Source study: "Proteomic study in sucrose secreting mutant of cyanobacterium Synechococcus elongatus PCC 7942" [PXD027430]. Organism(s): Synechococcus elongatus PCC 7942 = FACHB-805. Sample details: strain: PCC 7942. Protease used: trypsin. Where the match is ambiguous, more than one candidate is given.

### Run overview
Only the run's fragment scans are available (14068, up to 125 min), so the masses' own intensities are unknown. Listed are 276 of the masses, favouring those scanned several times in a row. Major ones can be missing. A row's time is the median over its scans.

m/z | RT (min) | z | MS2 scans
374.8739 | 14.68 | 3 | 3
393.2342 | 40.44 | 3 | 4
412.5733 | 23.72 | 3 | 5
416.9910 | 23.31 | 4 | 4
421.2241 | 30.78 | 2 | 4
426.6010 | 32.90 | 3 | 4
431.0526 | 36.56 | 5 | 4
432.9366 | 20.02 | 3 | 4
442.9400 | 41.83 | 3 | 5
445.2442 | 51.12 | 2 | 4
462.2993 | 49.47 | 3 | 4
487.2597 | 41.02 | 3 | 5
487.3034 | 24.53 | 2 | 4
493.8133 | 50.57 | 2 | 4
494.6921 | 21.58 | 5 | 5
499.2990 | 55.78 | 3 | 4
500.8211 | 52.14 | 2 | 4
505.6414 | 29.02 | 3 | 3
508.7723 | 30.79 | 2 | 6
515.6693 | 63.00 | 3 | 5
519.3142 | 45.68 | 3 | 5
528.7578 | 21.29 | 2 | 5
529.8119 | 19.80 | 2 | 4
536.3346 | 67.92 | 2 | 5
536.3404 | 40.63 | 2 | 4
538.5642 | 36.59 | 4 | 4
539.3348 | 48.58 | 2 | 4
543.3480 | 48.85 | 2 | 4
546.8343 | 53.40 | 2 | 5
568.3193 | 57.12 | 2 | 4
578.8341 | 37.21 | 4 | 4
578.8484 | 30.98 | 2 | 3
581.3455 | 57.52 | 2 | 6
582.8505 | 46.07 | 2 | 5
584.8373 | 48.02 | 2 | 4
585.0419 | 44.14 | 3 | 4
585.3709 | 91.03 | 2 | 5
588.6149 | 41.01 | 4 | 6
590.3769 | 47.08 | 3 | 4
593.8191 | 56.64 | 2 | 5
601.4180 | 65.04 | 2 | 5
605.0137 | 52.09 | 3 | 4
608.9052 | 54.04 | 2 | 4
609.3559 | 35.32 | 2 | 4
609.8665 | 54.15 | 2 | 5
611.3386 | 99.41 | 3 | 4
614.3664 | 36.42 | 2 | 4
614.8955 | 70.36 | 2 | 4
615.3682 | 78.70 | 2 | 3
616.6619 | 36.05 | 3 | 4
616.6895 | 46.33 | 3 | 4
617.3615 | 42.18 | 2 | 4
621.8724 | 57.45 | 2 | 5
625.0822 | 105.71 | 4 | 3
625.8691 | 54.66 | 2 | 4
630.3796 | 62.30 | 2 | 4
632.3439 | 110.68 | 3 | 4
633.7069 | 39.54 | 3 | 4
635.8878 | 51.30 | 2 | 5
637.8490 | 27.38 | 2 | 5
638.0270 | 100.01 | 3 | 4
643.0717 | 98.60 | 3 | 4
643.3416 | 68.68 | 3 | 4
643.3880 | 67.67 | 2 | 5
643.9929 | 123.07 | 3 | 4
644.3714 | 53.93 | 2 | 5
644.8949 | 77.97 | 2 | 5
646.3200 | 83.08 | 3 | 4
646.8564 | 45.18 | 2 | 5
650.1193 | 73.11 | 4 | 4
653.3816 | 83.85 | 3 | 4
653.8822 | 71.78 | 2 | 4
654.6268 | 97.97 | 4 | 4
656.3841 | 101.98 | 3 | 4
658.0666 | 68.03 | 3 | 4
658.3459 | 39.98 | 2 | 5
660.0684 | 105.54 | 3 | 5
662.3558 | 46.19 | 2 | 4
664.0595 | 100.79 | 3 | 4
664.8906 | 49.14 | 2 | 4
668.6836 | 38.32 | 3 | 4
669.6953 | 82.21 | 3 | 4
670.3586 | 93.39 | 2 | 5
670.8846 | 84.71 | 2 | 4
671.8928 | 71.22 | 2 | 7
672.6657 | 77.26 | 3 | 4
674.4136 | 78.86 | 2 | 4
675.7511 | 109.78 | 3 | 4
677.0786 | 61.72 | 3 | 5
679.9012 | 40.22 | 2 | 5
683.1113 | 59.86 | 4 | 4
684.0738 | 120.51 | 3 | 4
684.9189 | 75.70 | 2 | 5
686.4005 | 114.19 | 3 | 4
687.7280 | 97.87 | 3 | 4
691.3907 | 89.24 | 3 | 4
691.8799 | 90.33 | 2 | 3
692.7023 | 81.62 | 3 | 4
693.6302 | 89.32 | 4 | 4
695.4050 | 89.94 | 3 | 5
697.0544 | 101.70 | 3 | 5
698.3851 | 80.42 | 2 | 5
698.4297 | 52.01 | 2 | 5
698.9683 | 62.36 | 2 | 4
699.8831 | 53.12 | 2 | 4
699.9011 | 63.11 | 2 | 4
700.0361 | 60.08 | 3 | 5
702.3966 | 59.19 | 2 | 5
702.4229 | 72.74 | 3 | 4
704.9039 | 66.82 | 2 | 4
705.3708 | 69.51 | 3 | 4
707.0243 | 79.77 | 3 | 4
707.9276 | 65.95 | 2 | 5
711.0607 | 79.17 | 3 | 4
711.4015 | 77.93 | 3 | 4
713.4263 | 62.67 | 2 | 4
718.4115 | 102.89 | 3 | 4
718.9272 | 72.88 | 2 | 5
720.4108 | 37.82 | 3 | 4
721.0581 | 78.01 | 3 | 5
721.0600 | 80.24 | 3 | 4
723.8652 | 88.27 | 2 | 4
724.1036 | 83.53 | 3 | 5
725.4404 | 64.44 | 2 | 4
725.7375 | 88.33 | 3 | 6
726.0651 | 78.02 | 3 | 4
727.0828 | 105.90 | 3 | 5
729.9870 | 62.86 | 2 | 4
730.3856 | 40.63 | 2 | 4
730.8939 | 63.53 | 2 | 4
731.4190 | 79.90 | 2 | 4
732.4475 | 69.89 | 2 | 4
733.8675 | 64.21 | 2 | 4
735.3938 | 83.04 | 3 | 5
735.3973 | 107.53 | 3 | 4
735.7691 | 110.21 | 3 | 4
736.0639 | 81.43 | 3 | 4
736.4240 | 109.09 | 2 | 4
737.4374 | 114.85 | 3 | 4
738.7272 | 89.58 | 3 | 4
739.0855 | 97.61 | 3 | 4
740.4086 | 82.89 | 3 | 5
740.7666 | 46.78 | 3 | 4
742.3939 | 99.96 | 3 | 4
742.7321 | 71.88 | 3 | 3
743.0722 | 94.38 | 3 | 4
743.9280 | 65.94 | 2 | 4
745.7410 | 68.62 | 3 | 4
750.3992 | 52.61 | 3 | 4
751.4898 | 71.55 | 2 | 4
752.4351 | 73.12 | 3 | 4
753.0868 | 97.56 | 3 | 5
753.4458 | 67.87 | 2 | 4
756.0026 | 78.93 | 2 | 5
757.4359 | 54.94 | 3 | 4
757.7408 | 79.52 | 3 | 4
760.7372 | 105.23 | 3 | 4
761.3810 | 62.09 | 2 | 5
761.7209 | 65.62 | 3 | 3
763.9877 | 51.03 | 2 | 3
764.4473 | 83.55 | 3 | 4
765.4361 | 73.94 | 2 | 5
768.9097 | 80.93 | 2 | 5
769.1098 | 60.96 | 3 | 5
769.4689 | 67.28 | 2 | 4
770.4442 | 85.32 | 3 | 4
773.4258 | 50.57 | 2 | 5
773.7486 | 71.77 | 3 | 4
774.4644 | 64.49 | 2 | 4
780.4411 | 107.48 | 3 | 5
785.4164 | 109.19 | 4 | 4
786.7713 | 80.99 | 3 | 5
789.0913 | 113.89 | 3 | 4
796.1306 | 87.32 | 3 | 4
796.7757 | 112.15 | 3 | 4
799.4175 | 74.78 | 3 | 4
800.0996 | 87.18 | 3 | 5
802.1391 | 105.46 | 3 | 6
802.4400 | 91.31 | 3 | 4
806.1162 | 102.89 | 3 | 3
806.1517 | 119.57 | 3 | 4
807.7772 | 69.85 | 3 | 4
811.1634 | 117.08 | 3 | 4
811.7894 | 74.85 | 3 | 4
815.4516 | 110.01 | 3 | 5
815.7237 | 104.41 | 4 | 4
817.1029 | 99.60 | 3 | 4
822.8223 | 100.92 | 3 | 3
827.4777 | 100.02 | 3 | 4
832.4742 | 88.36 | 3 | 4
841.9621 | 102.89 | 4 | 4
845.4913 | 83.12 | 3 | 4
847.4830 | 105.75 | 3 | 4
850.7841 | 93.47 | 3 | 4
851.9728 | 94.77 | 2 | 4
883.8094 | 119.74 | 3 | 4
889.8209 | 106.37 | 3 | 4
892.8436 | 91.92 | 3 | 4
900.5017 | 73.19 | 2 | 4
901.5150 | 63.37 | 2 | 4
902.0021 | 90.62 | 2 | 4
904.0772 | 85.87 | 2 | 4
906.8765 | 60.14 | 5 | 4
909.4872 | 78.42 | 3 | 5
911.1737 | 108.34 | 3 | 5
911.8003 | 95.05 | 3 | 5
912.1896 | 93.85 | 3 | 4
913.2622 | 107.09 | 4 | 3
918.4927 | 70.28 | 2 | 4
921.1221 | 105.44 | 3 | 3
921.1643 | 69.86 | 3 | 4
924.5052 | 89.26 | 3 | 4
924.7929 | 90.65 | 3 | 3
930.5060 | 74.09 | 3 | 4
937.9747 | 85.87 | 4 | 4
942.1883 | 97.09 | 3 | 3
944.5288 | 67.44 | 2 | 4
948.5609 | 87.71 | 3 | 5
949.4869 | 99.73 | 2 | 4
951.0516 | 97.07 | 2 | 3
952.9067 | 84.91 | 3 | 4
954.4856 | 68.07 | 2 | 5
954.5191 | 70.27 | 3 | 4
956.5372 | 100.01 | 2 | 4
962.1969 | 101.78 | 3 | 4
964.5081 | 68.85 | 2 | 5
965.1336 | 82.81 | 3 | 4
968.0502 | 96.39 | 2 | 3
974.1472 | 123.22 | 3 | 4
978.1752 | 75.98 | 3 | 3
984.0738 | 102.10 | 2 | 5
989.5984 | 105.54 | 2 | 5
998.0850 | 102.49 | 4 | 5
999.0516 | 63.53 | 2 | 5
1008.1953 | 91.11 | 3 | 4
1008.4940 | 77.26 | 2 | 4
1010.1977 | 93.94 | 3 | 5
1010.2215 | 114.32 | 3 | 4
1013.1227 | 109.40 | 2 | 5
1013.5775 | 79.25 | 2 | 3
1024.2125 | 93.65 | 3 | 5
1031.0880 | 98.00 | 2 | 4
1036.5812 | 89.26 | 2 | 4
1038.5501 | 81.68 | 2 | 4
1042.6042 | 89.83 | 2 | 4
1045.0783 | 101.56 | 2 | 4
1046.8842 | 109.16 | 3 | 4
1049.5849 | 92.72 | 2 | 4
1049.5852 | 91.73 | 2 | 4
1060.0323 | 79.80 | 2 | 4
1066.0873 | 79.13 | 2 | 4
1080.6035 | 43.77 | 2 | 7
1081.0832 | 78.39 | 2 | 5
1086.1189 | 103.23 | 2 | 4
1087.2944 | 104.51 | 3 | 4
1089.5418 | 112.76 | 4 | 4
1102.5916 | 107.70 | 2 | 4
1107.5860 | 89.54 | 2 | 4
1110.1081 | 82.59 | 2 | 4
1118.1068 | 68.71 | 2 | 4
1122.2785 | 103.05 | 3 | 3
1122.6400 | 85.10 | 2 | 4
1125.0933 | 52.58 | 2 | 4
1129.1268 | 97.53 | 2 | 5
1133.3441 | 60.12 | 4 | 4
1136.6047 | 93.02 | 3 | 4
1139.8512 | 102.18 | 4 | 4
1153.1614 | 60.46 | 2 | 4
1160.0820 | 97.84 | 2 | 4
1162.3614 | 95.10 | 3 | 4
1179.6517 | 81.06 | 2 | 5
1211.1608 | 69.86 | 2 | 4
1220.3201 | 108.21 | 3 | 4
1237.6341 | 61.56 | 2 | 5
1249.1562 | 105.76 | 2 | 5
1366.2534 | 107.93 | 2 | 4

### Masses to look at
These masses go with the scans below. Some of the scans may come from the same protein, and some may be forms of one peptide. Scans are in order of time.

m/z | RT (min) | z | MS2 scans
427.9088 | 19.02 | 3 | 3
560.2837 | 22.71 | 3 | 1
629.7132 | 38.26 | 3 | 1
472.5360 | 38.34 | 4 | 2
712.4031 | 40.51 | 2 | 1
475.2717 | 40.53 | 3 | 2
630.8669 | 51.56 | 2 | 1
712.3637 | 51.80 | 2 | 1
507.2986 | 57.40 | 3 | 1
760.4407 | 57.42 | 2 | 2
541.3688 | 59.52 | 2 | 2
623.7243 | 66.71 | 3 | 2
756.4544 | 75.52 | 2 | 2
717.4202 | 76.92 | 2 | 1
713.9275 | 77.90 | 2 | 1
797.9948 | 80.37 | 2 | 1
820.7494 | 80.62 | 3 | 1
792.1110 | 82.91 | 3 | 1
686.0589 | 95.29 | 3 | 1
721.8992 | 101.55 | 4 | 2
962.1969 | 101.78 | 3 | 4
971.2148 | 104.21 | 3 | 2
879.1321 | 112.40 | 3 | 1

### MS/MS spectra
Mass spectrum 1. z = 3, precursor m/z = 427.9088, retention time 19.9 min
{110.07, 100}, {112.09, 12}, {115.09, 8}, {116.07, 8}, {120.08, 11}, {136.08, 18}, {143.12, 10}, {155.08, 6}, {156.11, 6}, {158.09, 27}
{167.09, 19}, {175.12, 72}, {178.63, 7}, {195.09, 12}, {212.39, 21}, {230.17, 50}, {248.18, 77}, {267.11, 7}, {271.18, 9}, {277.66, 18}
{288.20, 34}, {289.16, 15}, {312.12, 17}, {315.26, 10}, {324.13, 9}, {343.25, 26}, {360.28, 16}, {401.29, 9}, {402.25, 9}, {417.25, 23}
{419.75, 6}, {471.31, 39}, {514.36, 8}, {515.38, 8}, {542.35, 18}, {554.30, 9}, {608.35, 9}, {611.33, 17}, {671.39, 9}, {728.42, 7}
Possible sequences: {"(+229.16)-LQAEGHELR": "confident"}
Source protein: Cell division inhibitor (SEA0049, Q8GIS3)
Explained peaks: [(175.12, "y1"), (288.20, "y2"), (417.25, "y3"), (554.30, "y4"), (277.66, "y4 2+"), (611.33, "y5"), (343.25, "b1"), (471.31, "b2"), (542.35, "b3"), (671.39, "b4"), (728.42, "b5"), (158.09, "y1-NH3"), (271.18, "y2-NH3"), (315.26, "a1"), (514.36, "a3"), (167.09, "int GH-CO"), (195.09, "int GH"), (267.11, "int HE"), (324.13, "int EGH"), (110.07, "imm(H)"), (112.09, "imm(R-NH3)"), (230.17, "tag ion")]

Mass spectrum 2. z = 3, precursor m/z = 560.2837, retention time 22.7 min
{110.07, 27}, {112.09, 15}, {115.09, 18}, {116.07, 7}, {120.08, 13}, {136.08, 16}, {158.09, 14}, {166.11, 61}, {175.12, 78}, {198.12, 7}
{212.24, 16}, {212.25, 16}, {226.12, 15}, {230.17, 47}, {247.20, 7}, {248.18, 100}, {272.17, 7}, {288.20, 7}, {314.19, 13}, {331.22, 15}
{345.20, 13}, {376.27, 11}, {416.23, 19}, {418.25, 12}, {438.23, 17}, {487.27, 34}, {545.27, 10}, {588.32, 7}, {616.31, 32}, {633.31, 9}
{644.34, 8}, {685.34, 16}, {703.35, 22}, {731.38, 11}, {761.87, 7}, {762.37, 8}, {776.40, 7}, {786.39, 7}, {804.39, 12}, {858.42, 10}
Possible sequences: {"(+229.16)-DAAESTPQFGDRR": "confident"}
Source protein: Delta-aminolevulinic acid dehydratase (hemB, P43087)
Explained peaks: [(175.12, "y1"), (331.22, "y2"), (166.11, "y2 2+"), (438.23, "y7 2+"), (345.20, "b1"), (416.23, "b2"), (487.27, "b3"), (616.31, "b4"), (703.35, "b5"), (804.39, "b6"), (158.09, "y1-NH3"), (314.19, "y2-NH3"), (633.31, "y5-NH3"), (858.42, "y7-NH3"), (685.34, "b5-H2O"), (786.39, "b6-H2O"), (588.32, "a4"), (776.40, "a6"), (198.12, "int PQ-CO"), (226.12, "int PQ"), (112.09, "imm(R-NH3)"), (120.08, "imm(F)"), (230.17, "tag ion")]

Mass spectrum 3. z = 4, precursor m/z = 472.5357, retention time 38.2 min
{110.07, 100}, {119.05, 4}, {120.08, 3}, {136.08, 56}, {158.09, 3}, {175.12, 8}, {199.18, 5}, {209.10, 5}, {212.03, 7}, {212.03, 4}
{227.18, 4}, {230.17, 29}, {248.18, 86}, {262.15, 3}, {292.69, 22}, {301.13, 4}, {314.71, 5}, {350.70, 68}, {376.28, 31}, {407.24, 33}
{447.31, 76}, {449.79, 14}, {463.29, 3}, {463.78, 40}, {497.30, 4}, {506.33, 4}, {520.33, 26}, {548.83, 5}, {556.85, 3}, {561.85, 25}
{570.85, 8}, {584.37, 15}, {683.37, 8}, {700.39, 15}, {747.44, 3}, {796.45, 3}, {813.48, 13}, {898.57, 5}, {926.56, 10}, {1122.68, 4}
Possible sequences: {"(+229.16)-RAGADLILTYHAK(+229.16)": "confident"}
Source protein: Delta-aminolevulinic acid dehydratase (hemB, P43087)
Explained peaks: [(376.28, "y1"), (447.31, "y2"), (584.37, "y3"), (292.69, "y3 2+"), (747.44, "y4"), (700.39, "b5"), (350.70, "b5 2+"), (813.48, "b6"), (407.24, "b6 2+"), (926.56, "b7"), (463.78, "b7 2+"), (520.33, "b8 2+"), (570.85, "b9 2+"), (497.30, "b3-NH3"), (683.37, "b5-NH3"), (796.45, "b6-NH3"), (1122.68, "b9-H2O"), (561.85, "b9-H2O 2+"), (898.57, "a7"), (199.18, "int LI-CO"), (209.10, "int HA"), (227.18, "int LI"), (301.13, "int YH"), (110.07, "imm(H)"), (136.08, "imm(Y)"), (230.17, "tag ion")]

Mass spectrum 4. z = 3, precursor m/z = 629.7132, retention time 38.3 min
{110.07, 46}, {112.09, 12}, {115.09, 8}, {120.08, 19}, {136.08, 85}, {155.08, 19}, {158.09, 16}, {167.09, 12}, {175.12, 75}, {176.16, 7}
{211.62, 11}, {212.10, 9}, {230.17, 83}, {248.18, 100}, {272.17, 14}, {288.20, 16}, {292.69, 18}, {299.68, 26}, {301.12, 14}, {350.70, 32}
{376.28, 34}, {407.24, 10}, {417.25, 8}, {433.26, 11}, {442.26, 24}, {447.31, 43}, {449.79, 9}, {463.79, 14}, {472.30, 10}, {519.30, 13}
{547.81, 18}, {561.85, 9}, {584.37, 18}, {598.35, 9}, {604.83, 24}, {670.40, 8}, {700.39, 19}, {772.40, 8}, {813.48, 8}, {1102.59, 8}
Same neutral mass as scan 3, in a different charge state and at about the same time. Shared peaks include scan 3's b5 2+, b6, b6 2+, b7 2+, y1, y2, y3 and y3 2+.
Possible sequences: {"(+229.16)-RAGADLILTYHAK(+229.16)": "confident"}
Source protein: Delta-aminolevulinic acid dehydratase (hemB, P43087)
Explained peaks: [(376.28, "y1"), (447.31, "y2"), (584.37, "y3"), (292.69, "y3 2+"), (700.39, "b5"), (350.70, "b5 2+"), (813.48, "b6"), (407.24, "b6 2+"), (463.79, "b7 2+"), (561.85, "b9-H2O 2+"), (110.07, "imm(H)"), (112.09, "imm(R-NH3)"), (136.08, "imm(Y)"), (230.17, "tag ion")]

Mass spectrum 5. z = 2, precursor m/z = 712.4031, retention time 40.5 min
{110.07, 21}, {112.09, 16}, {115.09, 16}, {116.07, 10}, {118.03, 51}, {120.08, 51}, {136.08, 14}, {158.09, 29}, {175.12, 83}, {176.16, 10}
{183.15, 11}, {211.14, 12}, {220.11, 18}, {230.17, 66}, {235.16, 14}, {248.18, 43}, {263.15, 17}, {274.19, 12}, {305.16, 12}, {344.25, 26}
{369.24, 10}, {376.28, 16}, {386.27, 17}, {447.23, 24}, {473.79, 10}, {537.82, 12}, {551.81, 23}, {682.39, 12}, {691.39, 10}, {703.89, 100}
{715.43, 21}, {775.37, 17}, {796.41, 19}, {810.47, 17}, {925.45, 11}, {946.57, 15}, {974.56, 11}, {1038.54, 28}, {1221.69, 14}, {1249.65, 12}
Possible sequences: {"(+229.16)-RLEAAGFQFR": "confident"}
Source protein: Cell division inhibitor (SEA0049, Q8GIS3)
Explained peaks: [(175.12, "y1"), (796.41, "y7"), (925.45, "y8"), (1038.54, "y9"), (386.27, "b1"), (974.56, "b7"), (551.81, "b8 2+"), (158.09, "y1-NH3"), (305.16, "y2-NH3"), (810.47, "b6-NH3"), (946.57, "a7"), (703.89, "p-NH3 2+"), (112.09, "imm(R-NH3)"), (120.08, "imm(F)"), (230.17, "tag ion")]

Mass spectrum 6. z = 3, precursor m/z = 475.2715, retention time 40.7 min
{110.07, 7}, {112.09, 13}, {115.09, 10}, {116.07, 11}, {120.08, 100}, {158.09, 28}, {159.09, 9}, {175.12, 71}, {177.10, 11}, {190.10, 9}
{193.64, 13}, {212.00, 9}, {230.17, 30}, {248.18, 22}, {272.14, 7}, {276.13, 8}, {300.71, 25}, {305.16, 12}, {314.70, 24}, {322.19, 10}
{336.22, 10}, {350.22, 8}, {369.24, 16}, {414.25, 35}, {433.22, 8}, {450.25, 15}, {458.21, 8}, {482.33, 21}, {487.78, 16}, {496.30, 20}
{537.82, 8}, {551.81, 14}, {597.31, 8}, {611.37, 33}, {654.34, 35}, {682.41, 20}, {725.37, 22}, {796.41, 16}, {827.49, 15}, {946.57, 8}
Same neutral mass as scan 5, at another charge and at about the same time. Shared peaks include scan 5's b8 2+, y1 and y7.
Possible sequences: {"(+229.16)-RLEAAGFQFR": "confident"}
Source protein: Cell division inhibitor (SEA0049, Q8GIS3)
Explained peaks: [(175.12, "y1"), (322.19, "y2"), (450.25, "y3"), (597.31, "y4"), (654.34, "y5"), (725.37, "y6"), (796.41, "y7"), (193.64, "b1 2+"), (314.70, "b3 2+"), (350.22, "b4 2+"), (827.49, "b6"), (414.25, "b6 2+"), (487.78, "b7 2+"), (551.81, "b8 2+"), (158.09, "y1-NH3"), (305.16, "y2-NH3"), (433.22, "y3-NH3"), (482.33, "b2-NH3"), (611.37, "b3-NH3"), (682.41, "b4-NH3"), (276.13, "int FQ"), (112.09, "imm(R-NH3)"), (120.08, "imm(F)"), (230.17, "tag ion")]

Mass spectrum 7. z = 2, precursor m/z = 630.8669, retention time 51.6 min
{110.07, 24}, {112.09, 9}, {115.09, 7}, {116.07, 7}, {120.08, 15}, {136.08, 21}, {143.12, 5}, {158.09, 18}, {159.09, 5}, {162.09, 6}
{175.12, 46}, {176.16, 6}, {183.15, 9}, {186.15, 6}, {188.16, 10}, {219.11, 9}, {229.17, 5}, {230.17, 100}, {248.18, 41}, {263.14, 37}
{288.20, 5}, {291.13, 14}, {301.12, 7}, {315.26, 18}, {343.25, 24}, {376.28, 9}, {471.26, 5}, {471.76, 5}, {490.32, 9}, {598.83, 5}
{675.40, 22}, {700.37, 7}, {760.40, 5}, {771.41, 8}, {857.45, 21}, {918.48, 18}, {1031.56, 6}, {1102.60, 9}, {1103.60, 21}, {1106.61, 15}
Possible sequences: {"(+229.16)-LFAGGPIGSGR": "confident"}
Source protein: Cell division inhibitor (SEA0049, Q8GIS3)
Explained peaks: [(175.12, "y1"), (700.37, "y8"), (771.41, "y9"), (918.48, "y10"), (343.25, "b1"), (490.32, "b2"), (675.40, "b5"), (158.09, "y1-NH3"), (315.26, "a1"), (112.09, "imm(R-NH3)"), (120.08, "imm(F)"), (230.17, "tag ion")]

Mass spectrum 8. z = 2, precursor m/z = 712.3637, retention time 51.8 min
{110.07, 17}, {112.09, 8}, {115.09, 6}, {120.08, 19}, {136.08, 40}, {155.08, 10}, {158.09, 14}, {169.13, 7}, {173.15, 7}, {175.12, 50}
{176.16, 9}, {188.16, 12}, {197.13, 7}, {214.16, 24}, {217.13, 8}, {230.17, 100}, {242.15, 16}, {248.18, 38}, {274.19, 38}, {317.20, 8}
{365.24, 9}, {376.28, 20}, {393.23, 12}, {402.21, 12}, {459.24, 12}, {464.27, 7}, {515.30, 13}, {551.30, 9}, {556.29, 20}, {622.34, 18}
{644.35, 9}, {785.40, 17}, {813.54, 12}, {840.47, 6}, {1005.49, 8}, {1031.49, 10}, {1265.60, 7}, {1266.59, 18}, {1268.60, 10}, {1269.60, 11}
Possible sequences: {"(+229.16)-YASAYYGPFR": "confident"}
Source protein: Delta-aminolevulinic acid dehydratase (hemB, P43087)
Explained peaks: [(175.12, "y1"), (1031.49, "y9"), (393.23, "b1"), (464.27, "b2"), (551.30, "b3"), (622.34, "b4"), (785.40, "b5"), (1005.49, "b7"), (158.09, "y1-NH3"), (402.21, "y3-NH3"), (459.24, "y4-NH3"), (365.24, "a1"), (112.09, "imm(R-NH3)"), (120.08, "imm(F)"), (136.08, "imm(Y)"), (230.17, "tag ion")]

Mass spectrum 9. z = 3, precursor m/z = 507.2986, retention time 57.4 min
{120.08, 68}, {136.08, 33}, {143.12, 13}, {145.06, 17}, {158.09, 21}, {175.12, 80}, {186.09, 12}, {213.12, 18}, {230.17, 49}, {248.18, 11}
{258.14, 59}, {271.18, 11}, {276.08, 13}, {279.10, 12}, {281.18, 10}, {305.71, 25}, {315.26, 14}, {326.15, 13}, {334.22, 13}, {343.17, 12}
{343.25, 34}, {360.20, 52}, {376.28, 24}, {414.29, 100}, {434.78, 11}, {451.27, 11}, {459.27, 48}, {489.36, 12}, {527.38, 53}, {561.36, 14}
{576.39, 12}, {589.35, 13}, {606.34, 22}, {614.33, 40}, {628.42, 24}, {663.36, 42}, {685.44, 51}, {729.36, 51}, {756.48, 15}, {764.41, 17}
Possible sequences: {"(+229.16)-IAITGATGFVGQR": "confident"}
Source protein: Cell division inhibitor (SEA0049, Q8GIS3)
Explained peaks: [(175.12, "y1"), (360.20, "y3"), (459.27, "y4"), (606.34, "y5"), (663.36, "y6"), (764.41, "y7"), (343.25, "b1"), (414.29, "b2"), (527.38, "b3"), (628.42, "b4"), (685.44, "b5"), (756.48, "b6"), (158.09, "y1-NH3"), (343.17, "y3-NH3"), (315.26, "a1"), (186.09, "int GQ"), (120.08, "imm(F)"), (230.17, "tag ion")]

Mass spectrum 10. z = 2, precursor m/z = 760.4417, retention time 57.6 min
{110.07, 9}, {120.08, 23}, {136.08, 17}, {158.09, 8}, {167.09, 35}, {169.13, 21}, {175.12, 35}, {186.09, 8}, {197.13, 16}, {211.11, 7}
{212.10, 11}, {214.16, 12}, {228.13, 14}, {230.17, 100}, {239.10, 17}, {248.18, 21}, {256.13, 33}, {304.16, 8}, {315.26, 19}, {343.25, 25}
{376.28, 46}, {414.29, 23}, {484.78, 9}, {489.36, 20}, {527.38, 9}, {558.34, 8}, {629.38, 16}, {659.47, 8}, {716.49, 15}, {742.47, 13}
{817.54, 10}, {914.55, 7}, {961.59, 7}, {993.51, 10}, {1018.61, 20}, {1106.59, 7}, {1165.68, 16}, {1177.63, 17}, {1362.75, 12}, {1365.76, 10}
The same neutral mass as scan 9, at another charge and at about the same time. Recurring here: that scan's b1, b2, b3 and y1.
Possible sequences: {"(+229.16)-IAITGATGFVGQR": "probable"}
Source protein: Cell division inhibitor (SEA0049, Q8GIS3)
Explained peaks: [(175.12, "y1"), (993.51, "y10"), (1106.59, "y11"), (1177.63, "y12"), (343.25, "b1"), (414.29, "b2"), (527.38, "b3"), (914.55, "b8"), (158.09, "y1-NH3"), (315.26, "a1"), (120.08, "imm(F)"), (230.17, "tag ion")]

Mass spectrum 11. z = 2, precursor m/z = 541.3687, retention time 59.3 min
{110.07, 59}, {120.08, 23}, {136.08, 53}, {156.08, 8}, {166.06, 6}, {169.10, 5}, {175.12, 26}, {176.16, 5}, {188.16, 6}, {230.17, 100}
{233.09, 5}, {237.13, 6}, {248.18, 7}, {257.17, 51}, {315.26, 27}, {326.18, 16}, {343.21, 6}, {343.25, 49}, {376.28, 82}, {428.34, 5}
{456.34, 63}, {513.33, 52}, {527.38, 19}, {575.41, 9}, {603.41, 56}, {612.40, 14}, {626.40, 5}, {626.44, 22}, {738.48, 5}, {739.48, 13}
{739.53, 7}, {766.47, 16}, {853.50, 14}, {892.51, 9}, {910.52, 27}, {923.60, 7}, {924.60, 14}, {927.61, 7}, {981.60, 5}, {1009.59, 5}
Possible sequences: {"(+229.16)-ILAVIPAR": "confident"}
Source protein: 3-deoxy-manno-octulosonate cytidylyltransferase (kdsB, Q31KU9)
Explained peaks: [(175.12, "y1"), (343.21, "y3"), (626.40, "y6"), (739.48, "y7"), (343.25, "b1"), (456.34, "b2"), (527.38, "b3"), (626.44, "b4"), (739.53, "b5"), (326.18, "y3-NH3"), (315.26, "a1"), (428.34, "a2"), (230.17, "tag ion")]
Likely co-fragmented peptide: (+229.16)-ILFYSGVVHK(+229.16) [z=3] - y1 376.28, y2 513.33, b3 603.41, y3 612.40, b4 766.47, b5 853.50, b6 910.52, b7 1009.59

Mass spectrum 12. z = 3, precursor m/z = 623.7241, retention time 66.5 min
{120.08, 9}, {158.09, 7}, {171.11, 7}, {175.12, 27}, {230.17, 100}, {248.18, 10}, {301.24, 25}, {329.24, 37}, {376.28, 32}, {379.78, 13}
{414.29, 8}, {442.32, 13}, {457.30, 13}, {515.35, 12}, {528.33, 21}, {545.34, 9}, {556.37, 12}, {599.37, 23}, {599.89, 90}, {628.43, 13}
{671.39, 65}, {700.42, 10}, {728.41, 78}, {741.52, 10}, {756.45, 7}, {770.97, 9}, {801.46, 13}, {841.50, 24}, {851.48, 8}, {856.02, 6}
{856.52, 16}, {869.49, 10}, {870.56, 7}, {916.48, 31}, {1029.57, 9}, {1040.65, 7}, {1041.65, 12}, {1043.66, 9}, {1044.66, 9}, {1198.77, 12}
Possible sequences: {"(+229.16)-VLNDPTLELLRK(+229.16)": "confident"}
Source protein: Delta-aminolevulinic acid dehydratase (hemB, P43087)
Explained peaks: [(376.28, "y1"), (379.78, "y4 2+"), (1198.77, "y8"), (599.89, "y8 2+"), (770.97, "y11 2+"), (329.24, "b1"), (442.32, "b2"), (556.37, "b3"), (671.39, "b4"), (869.49, "b6"), (515.35, "y2-NH3"), (628.43, "y3-NH3"), (741.52, "y4-NH3"), (870.56, "y5-NH3"), (851.48, "b6-H2O"), (301.24, "a1"), (841.50, "a6"), (230.17, "tag ion")]

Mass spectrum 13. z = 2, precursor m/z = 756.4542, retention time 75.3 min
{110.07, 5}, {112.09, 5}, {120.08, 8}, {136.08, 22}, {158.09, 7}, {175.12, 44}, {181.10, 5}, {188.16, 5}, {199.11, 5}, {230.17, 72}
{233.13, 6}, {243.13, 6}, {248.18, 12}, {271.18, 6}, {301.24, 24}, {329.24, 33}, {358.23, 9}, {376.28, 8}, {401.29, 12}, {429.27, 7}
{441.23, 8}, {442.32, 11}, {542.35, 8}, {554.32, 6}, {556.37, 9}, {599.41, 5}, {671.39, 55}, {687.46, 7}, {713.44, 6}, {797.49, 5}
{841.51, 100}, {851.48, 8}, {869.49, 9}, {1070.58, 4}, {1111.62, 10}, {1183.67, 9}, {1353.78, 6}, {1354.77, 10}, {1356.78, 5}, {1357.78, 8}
Compared with scan 12, this peptide measures about 357.26 Da lighter. Shared peaks include scan 12's b1, b2, b3, b4 and b6. Shifted by that mass: scan 12's y8 to 841.51 (y7 here).
Possible sequences: {"(+229.16)-VLNDPTLELLR": "confident"}
Source protein: Delta-aminolevulinic acid dehydratase (hemB, P43087)
Explained peaks: [(175.12, "y1"), (401.29, "y3"), (841.51, "y7"), (1070.58, "y9"), (1183.67, "y10"), (329.24, "b1"), (442.32, "b2"), (556.37, "b3"), (671.39, "b4"), (869.49, "b6"), (1111.62, "b8"), (158.09, "y1-NH3"), (271.18, "y2-NH3"), (851.48, "b6-H2O"), (301.24, "a1"), (181.10, "int PT-H2O"), (199.11, "int PT"), (243.13, "int LE"), (441.23, "int PTLE"), (554.32, "int PTLEL"), (112.09, "imm(R-NH3)"), (230.17, "tag ion")]

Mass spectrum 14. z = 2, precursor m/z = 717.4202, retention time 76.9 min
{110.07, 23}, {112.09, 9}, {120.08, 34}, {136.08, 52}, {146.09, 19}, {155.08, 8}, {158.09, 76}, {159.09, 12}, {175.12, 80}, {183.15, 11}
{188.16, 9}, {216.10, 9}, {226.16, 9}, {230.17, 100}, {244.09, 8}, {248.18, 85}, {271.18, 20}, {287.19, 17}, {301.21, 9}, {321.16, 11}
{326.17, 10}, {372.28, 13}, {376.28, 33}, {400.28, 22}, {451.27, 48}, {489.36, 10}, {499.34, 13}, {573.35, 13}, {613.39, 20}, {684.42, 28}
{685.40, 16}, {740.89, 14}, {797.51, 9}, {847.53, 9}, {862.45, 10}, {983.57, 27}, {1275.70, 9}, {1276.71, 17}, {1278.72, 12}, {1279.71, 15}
Possible sequences: {"(+229.16)-GLVNAIADLYR": "confident"}
Source protein: DNA ligase (ligA, Q31RL0)
Explained peaks: [(175.12, "y1"), (451.27, "y3"), (287.19, "b1"), (400.28, "b2"), (499.34, "b3"), (613.39, "b4"), (684.42, "b5"), (797.51, "b6"), (983.57, "b8"), (158.09, "y1-NH3"), (321.16, "y2-NH3"), (372.28, "a2"), (112.09, "imm(R-NH3)"), (136.08, "imm(Y)"), (230.17, "tag ion")]

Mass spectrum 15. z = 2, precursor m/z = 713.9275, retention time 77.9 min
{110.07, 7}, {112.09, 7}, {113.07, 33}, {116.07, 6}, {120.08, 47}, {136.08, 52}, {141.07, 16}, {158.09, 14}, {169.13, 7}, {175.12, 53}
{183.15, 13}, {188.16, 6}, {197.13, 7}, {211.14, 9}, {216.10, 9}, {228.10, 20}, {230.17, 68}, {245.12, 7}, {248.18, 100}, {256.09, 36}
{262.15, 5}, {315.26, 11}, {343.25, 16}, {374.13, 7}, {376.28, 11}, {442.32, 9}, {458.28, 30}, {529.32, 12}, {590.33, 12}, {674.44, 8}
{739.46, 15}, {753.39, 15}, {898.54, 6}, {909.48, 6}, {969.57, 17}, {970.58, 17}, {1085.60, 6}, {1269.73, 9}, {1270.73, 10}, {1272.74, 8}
Possible sequences: {"(+229.16)-LDAPLLASLER": "confident"}
Source protein: DNA ligase (ligA, Q31RL0)
Explained peaks: [(175.12, "y1"), (898.54, "y8"), (969.57, "y9"), (343.25, "b1"), (458.28, "b2"), (529.32, "b3"), (739.46, "b5"), (158.09, "y1-NH3"), (315.26, "a1"), (112.09, "imm(R-NH3)"), (230.17, "tag ion"), (970.58, "y9 M+1")]

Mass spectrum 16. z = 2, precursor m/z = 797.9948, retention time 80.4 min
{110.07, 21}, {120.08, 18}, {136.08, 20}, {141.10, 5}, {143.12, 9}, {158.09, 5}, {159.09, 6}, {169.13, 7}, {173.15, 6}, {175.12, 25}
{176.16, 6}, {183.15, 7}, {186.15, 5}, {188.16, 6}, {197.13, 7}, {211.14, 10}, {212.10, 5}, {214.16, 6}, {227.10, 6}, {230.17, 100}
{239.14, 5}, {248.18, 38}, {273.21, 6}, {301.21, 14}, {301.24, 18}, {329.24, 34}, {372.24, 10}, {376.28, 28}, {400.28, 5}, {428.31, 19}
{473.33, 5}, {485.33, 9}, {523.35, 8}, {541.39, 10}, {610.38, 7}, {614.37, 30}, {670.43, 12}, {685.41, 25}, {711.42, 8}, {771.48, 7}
Possible sequences: {"(+229.16)-VVLETLTSFK(+229.16)": "confident"}
Source protein: Delta-aminolevulinic acid dehydratase (hemB, P43087)
Explained peaks: [(376.28, "y1"), (523.35, "y2"), (610.38, "y3"), (711.42, "y4"), (329.24, "b1"), (428.31, "b2"), (541.39, "b3"), (670.43, "b4"), (771.48, "b5"), (301.24, "a1"), (120.08, "imm(F)"), (230.17, "tag ion")]

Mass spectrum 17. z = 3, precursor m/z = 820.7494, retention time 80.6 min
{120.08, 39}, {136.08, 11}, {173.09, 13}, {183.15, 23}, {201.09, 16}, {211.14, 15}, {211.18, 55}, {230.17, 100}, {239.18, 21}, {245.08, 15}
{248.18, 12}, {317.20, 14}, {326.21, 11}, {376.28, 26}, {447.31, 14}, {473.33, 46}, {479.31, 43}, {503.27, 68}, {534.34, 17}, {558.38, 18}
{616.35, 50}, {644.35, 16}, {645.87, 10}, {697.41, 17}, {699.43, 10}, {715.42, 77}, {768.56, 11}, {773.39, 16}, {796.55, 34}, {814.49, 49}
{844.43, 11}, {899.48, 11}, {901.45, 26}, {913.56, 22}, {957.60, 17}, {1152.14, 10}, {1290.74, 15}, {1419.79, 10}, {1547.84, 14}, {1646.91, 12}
Possible sequences: {"(+229.16)-DALDEAGFSDTPIMAYSAK(+229.16)": "confident"}
Source protein: Delta-aminolevulinic acid dehydratase (hemB, P43087)
Explained peaks: [(376.28, "y1"), (447.31, "y2"), (534.34, "y3"), (697.41, "y4"), (899.48, "y6"), (644.35, "b4"), (773.39, "b5"), (844.43, "b6"), (901.45, "b7"), (317.20, "a1"), (120.08, "imm(F)"), (136.08, "imm(Y)"), (230.17, "tag ion")]
Likely co-fragmented peptide: (+229.16)-SADLVVVQEFADQISRPK(+229.16) [z=3] - y2 473.33, b3 503.27, b4 616.35, b5 715.42, b6 814.49, b7 913.56, y6 957.60, y9 1290.74, y10 1419.79, y11 1547.84, y12 1646.91

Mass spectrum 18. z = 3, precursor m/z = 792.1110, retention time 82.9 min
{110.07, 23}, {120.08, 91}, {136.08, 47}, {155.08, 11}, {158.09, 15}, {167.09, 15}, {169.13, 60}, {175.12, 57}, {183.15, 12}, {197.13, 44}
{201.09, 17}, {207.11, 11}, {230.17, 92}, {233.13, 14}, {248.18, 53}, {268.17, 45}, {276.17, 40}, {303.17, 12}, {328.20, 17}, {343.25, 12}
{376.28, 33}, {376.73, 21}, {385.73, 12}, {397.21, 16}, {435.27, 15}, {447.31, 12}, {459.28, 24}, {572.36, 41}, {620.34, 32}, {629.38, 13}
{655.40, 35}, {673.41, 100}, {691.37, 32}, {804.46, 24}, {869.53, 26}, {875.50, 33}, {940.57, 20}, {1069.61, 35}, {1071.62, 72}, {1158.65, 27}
Possible sequences: {"(+229.16)-TGALTPVAEFSPVALAGTTVSR": "confident"}
Source protein: DNA ligase (ligA, Q31RL0)
Explained peaks: [(175.12, "y1"), (620.34, "y6"), (691.37, "y7"), (804.46, "y8"), (875.50, "y9"), (1071.62, "y11"), (1158.65, "y12"), (459.28, "b3"), (572.36, "b4"), (673.41, "b5"), (869.53, "b7"), (940.57, "b8"), (1069.61, "b9"), (158.09, "y1-NH3"), (655.40, "b5-H2O"), (169.13, "int PV-CO"), (197.13, "int PV"), (201.09, "int AE"), (268.17, "int PVA"), (397.21, "int PVAE"), (120.08, "imm(F)"), (230.17, "tag ion")]

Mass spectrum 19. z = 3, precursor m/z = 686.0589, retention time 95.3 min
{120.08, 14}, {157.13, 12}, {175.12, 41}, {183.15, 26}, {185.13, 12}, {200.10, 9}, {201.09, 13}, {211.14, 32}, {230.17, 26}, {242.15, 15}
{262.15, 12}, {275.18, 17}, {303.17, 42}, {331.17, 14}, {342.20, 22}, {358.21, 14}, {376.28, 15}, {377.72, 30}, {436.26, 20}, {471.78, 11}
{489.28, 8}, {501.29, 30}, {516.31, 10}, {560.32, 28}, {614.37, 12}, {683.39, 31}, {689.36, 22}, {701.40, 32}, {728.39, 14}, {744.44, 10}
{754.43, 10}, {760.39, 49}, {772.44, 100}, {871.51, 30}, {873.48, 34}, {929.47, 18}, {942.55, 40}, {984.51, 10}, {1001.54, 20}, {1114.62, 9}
Possible sequences: {"(+229.16)-GVDLSAVALQLAEAQVSR": "confident"}
Source protein: Methyltransferase domain-containing protein (Synpcc7942_0163, Q31RX4)
Explained peaks: [(175.12, "y1"), (262.15, "y2"), (489.28, "y4"), (560.32, "y5"), (689.36, "y6"), (760.39, "y7"), (873.48, "y8"), (1001.54, "y9"), (1114.62, "y10"), (501.29, "b3"), (614.37, "b4"), (701.40, "b5"), (772.44, "b6"), (871.51, "b7"), (942.55, "b8"), (984.51, "y9-NH3"), (683.39, "b5-H2O"), (754.43, "b6-H2O"), (744.44, "a6"), (157.13, "int AL-CO"), (185.13, "int AL"), (200.10, "int AQ"), (201.09, "int AE"), (242.15, "int LQ"), (230.17, "tag ion")]

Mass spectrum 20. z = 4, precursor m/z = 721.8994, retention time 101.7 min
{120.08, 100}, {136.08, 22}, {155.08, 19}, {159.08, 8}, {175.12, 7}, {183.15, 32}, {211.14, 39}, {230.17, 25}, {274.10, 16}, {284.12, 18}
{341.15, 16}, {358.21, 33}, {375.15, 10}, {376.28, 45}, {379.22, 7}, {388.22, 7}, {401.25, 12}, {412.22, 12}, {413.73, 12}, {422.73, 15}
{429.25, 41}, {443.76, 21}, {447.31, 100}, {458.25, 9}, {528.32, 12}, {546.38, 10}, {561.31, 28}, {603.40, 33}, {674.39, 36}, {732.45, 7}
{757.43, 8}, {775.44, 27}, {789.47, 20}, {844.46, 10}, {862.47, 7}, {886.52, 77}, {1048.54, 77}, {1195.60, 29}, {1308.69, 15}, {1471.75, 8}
Possible sequences: {"(+229.16)-ETTLTSADFIYPLFAVPGEGVAK(+229.16)": "confident"}
Source protein: Delta-aminolevulinic acid dehydratase (hemB, P43087)
Explained peaks: [(376.28, "y1"), (447.31, "y2"), (546.38, "y3"), (603.40, "y4"), (732.45, "y5"), (789.47, "y6"), (886.52, "y7"), (443.76, "y7 2+"), (561.31, "b3"), (674.39, "b4"), (775.44, "b5"), (862.47, "b6"), (1048.54, "b8"), (1195.60, "b9"), (1308.69, "b10"), (1471.75, "b11"), (358.21, "y5-NH3 2+"), (757.43, "b5-H2O"), (844.46, "b6-H2O"), (155.08, "int PG"), (159.08, "int SA"), (183.15, "int PL-CO"), (211.14, "int PL"), (274.10, "int SAD"), (284.12, "int PGE"), (341.15, "int PGEG"), (375.15, "int TSAD"), (429.25, "int PLFA"), (528.32, "int PLFAV"), (120.08, "imm(F)"), (136.08, "imm(Y)"), (230.17, "tag ion")]

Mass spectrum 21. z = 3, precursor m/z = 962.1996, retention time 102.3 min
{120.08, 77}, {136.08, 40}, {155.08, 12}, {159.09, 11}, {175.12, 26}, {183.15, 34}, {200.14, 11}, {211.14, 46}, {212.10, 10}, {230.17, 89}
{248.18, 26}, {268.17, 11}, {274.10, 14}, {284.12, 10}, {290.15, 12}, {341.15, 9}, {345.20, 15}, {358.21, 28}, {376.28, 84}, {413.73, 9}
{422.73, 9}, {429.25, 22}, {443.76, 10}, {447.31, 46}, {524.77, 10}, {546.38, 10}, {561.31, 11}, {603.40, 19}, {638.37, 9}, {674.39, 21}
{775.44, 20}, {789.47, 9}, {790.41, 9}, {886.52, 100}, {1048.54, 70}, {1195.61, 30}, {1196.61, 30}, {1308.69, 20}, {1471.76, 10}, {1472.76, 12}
Same neutral mass as scan 20, in a different charge state. Recurring here: scan 20's b11, y1, y2, y3, y4, y6, y7 and y7 2+.
Possible sequences: {"(+229.16)-ETTLTSADFIYPLFAVPGEGVAK(+229.16)": "confident"}
Source protein: Delta-aminolevulinic acid dehydratase (hemB, P43087)
Explained peaks: [(376.28, "y1"), (447.31, "y2"), (546.38, "y3"), (603.40, "y4"), (789.47, "y6"), (886.52, "y7"), (443.76, "y7 2+"), (561.31, "b3"), (674.39, "b4"), (775.44, "b5"), (1048.54, "b8"), (1195.61, "b9"), (1308.69, "b10"), (1471.76, "b11"), (358.21, "y5-NH3 2+"), (155.08, "int PG"), (183.15, "int PL-CO"), (211.14, "int PL"), (268.17, "int AVP"), (274.10, "int SAD"), (284.12, "int PGE"), (341.15, "int PGEG"), (429.25, "int PLFA"), (120.08, "imm(F)"), (136.08, "imm(Y)"), (230.17, "tag ion"), (1196.61, "b9 M+1"), (1472.76, "b11 M+1")]

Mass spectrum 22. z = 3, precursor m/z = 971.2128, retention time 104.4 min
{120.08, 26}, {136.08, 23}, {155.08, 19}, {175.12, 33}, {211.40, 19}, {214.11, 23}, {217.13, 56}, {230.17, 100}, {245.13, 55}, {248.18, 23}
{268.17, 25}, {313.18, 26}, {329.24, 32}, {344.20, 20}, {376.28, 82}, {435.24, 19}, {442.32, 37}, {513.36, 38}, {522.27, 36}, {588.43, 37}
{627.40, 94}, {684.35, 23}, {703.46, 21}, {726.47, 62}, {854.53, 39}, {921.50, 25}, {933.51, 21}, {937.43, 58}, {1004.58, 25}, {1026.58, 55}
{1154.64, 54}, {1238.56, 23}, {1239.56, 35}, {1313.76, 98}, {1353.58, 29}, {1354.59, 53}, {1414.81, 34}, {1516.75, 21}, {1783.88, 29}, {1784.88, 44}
Possible sequences: {"(+229.16)-VIANVQGDQPFVTPGLLQALVSPYR": "confident"}
Source protein: 3-deoxy-manno-octulosonate cytidylyltransferase (kdsB, Q31KU9)
Explained peaks: [(175.12, "y1"), (435.24, "y3"), (522.27, "y4"), (933.51, "y8"), (1313.76, "y12"), (1414.81, "y13"), (329.24, "b1"), (442.32, "b2"), (513.36, "b3"), (627.40, "b4"), (726.47, "b5"), (854.53, "b6"), (1026.58, "b8"), (1154.64, "b9"), (155.08, "int PG"), (217.13, "int PF-CO"), (245.13, "int PF"), (268.17, "int PGL"), (344.20, "int PFV"), (120.08, "imm(F)"), (136.08, "imm(Y)"), (230.17, "tag ion")]

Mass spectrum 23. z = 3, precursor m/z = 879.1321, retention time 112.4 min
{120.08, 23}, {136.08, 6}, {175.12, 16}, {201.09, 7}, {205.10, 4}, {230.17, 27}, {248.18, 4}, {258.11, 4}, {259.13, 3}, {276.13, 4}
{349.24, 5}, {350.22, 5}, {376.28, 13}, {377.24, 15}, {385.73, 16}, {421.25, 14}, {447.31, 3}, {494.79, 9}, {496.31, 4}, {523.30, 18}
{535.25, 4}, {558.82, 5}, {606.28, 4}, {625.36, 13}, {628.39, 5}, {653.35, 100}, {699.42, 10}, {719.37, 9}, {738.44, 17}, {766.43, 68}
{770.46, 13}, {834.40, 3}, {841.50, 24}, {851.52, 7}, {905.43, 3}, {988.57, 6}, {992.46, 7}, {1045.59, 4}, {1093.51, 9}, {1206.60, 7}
Possible sequences: {"(+229.16)-VVEAAAAFGAEAILTSADLASGTDR": "confident"}
Source protein: 3-deoxy-manno-octulosonate cytidylyltransferase (kdsB, Q31KU9)
Explained peaks: [(175.12, "y1"), (535.25, "y5"), (606.28, "y6"), (719.37, "y7"), (834.40, "y8"), (905.43, "y9"), (992.46, "y10"), (1093.51, "y11"), (1206.60, "y12"), (628.39, "b4"), (699.42, "b5"), (770.46, "b6"), (841.50, "b7"), (988.57, "b8"), (1045.59, "b9"), (258.11, "int GAE"), (276.13, "int AFG"), (120.08, "imm(F)"), (230.17, "tag ion")]

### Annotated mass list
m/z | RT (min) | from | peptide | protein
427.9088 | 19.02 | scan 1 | (+229.16)-LQAEGHELR | Cell division inhibitor (Q8GIS3)
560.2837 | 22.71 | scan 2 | (+229.16)-DAAESTPQFGDRR | hemB
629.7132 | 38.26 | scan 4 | (+229.16)-RAGADLILTYHAK(+229.16) | hemB
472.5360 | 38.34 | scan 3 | (+229.16)-RAGADLILTYHAK(+229.16) | hemB
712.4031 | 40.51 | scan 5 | (+229.16)-RLEAAGFQFR | Cell division inhibitor (Q8GIS3)
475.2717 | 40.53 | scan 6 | (+229.16)-RLEAAGFQFR | Cell division inhibitor (Q8GIS3)
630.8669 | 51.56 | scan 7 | (+229.16)-LFAGGPIGSGR | Cell division inhibitor (Q8GIS3)
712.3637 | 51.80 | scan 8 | (+229.16)-YASAYYGPFR | hemB
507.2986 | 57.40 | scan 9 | (+229.16)-IAITGATGFVGQR | Cell division inhibitor (Q8GIS3)
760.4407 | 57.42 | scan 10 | (+229.16)-IAITGATGFVGQR | Cell division inhibitor (Q8GIS3)
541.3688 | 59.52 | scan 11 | (+229.16)-ILAVIPAR | kdsB
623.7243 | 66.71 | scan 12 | (+229.16)-VLNDPTLELLRK(+229.16) | hemB
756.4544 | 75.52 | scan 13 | (+229.16)-VLNDPTLELLR | hemB
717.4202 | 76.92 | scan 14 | (+229.16)-GLVNAIADLYR | ligA
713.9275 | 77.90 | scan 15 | (+229.16)-LDAPLLASLER | ligA
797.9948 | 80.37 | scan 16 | (+229.16)-VVLETLTSFK(+229.16) | hemB
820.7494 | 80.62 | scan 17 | (+229.16)-DALDEAGFSDTPIMAYSAK(+229.16) | hemB
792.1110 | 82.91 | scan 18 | (+229.16)-TGALTPVAEFSPVALAGTTVSR | ligA
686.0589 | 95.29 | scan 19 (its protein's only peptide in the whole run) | (+229.16)-GVDLSAVALQLAEAQVSR | Methyltransferase domain-containing protein (Q31RX4) (rests on one peptide)
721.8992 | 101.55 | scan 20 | (+229.16)-ETTLTSADFIYPLFAVPGEGVAK(+229.16) | hemB
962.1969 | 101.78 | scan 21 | (+229.16)-ETTLTSADFIYPLFAVPGEGVAK(+229.16) | hemB
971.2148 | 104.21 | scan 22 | (+229.16)-VIANVQGDQPFVTPGLLQALVSPYR | kdsB
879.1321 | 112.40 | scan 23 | (+229.16)-VVEAAAAFGAEAILTSADLASGTDR | kdsB

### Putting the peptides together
- Scans 1, 5, 6, 7, 9 and 10: 4 peptides of Cell division inhibitor (SEA0049, Q8GIS3). These scans cover residues 3-15, 20-28, 183-193 and 276-285 of its 298 residues.
- Scans 2, 3, 4, 8, 12, 13, 16, 17, 20 and 21: 8 peptides of Delta-aminolevulinic acid dehydratase (hemB, P43087). These scans cover residues 22-44, 141-152, 180-221 and 297-319 of its 326 residues.
- Scans 11, 22 and 23: 3 peptides of 3-deoxy-manno-octulosonate cytidylyltransferase (kdsB, Q31KU9). These scans cover residues 4-11, 56-80 and 93-117 of its 244 residues.
- Scans 14, 15 and 18: 3 peptides of DNA ligase (ligA, Q31RL0). These scans cover residues 343-364 and 474-495 of its 679 residues.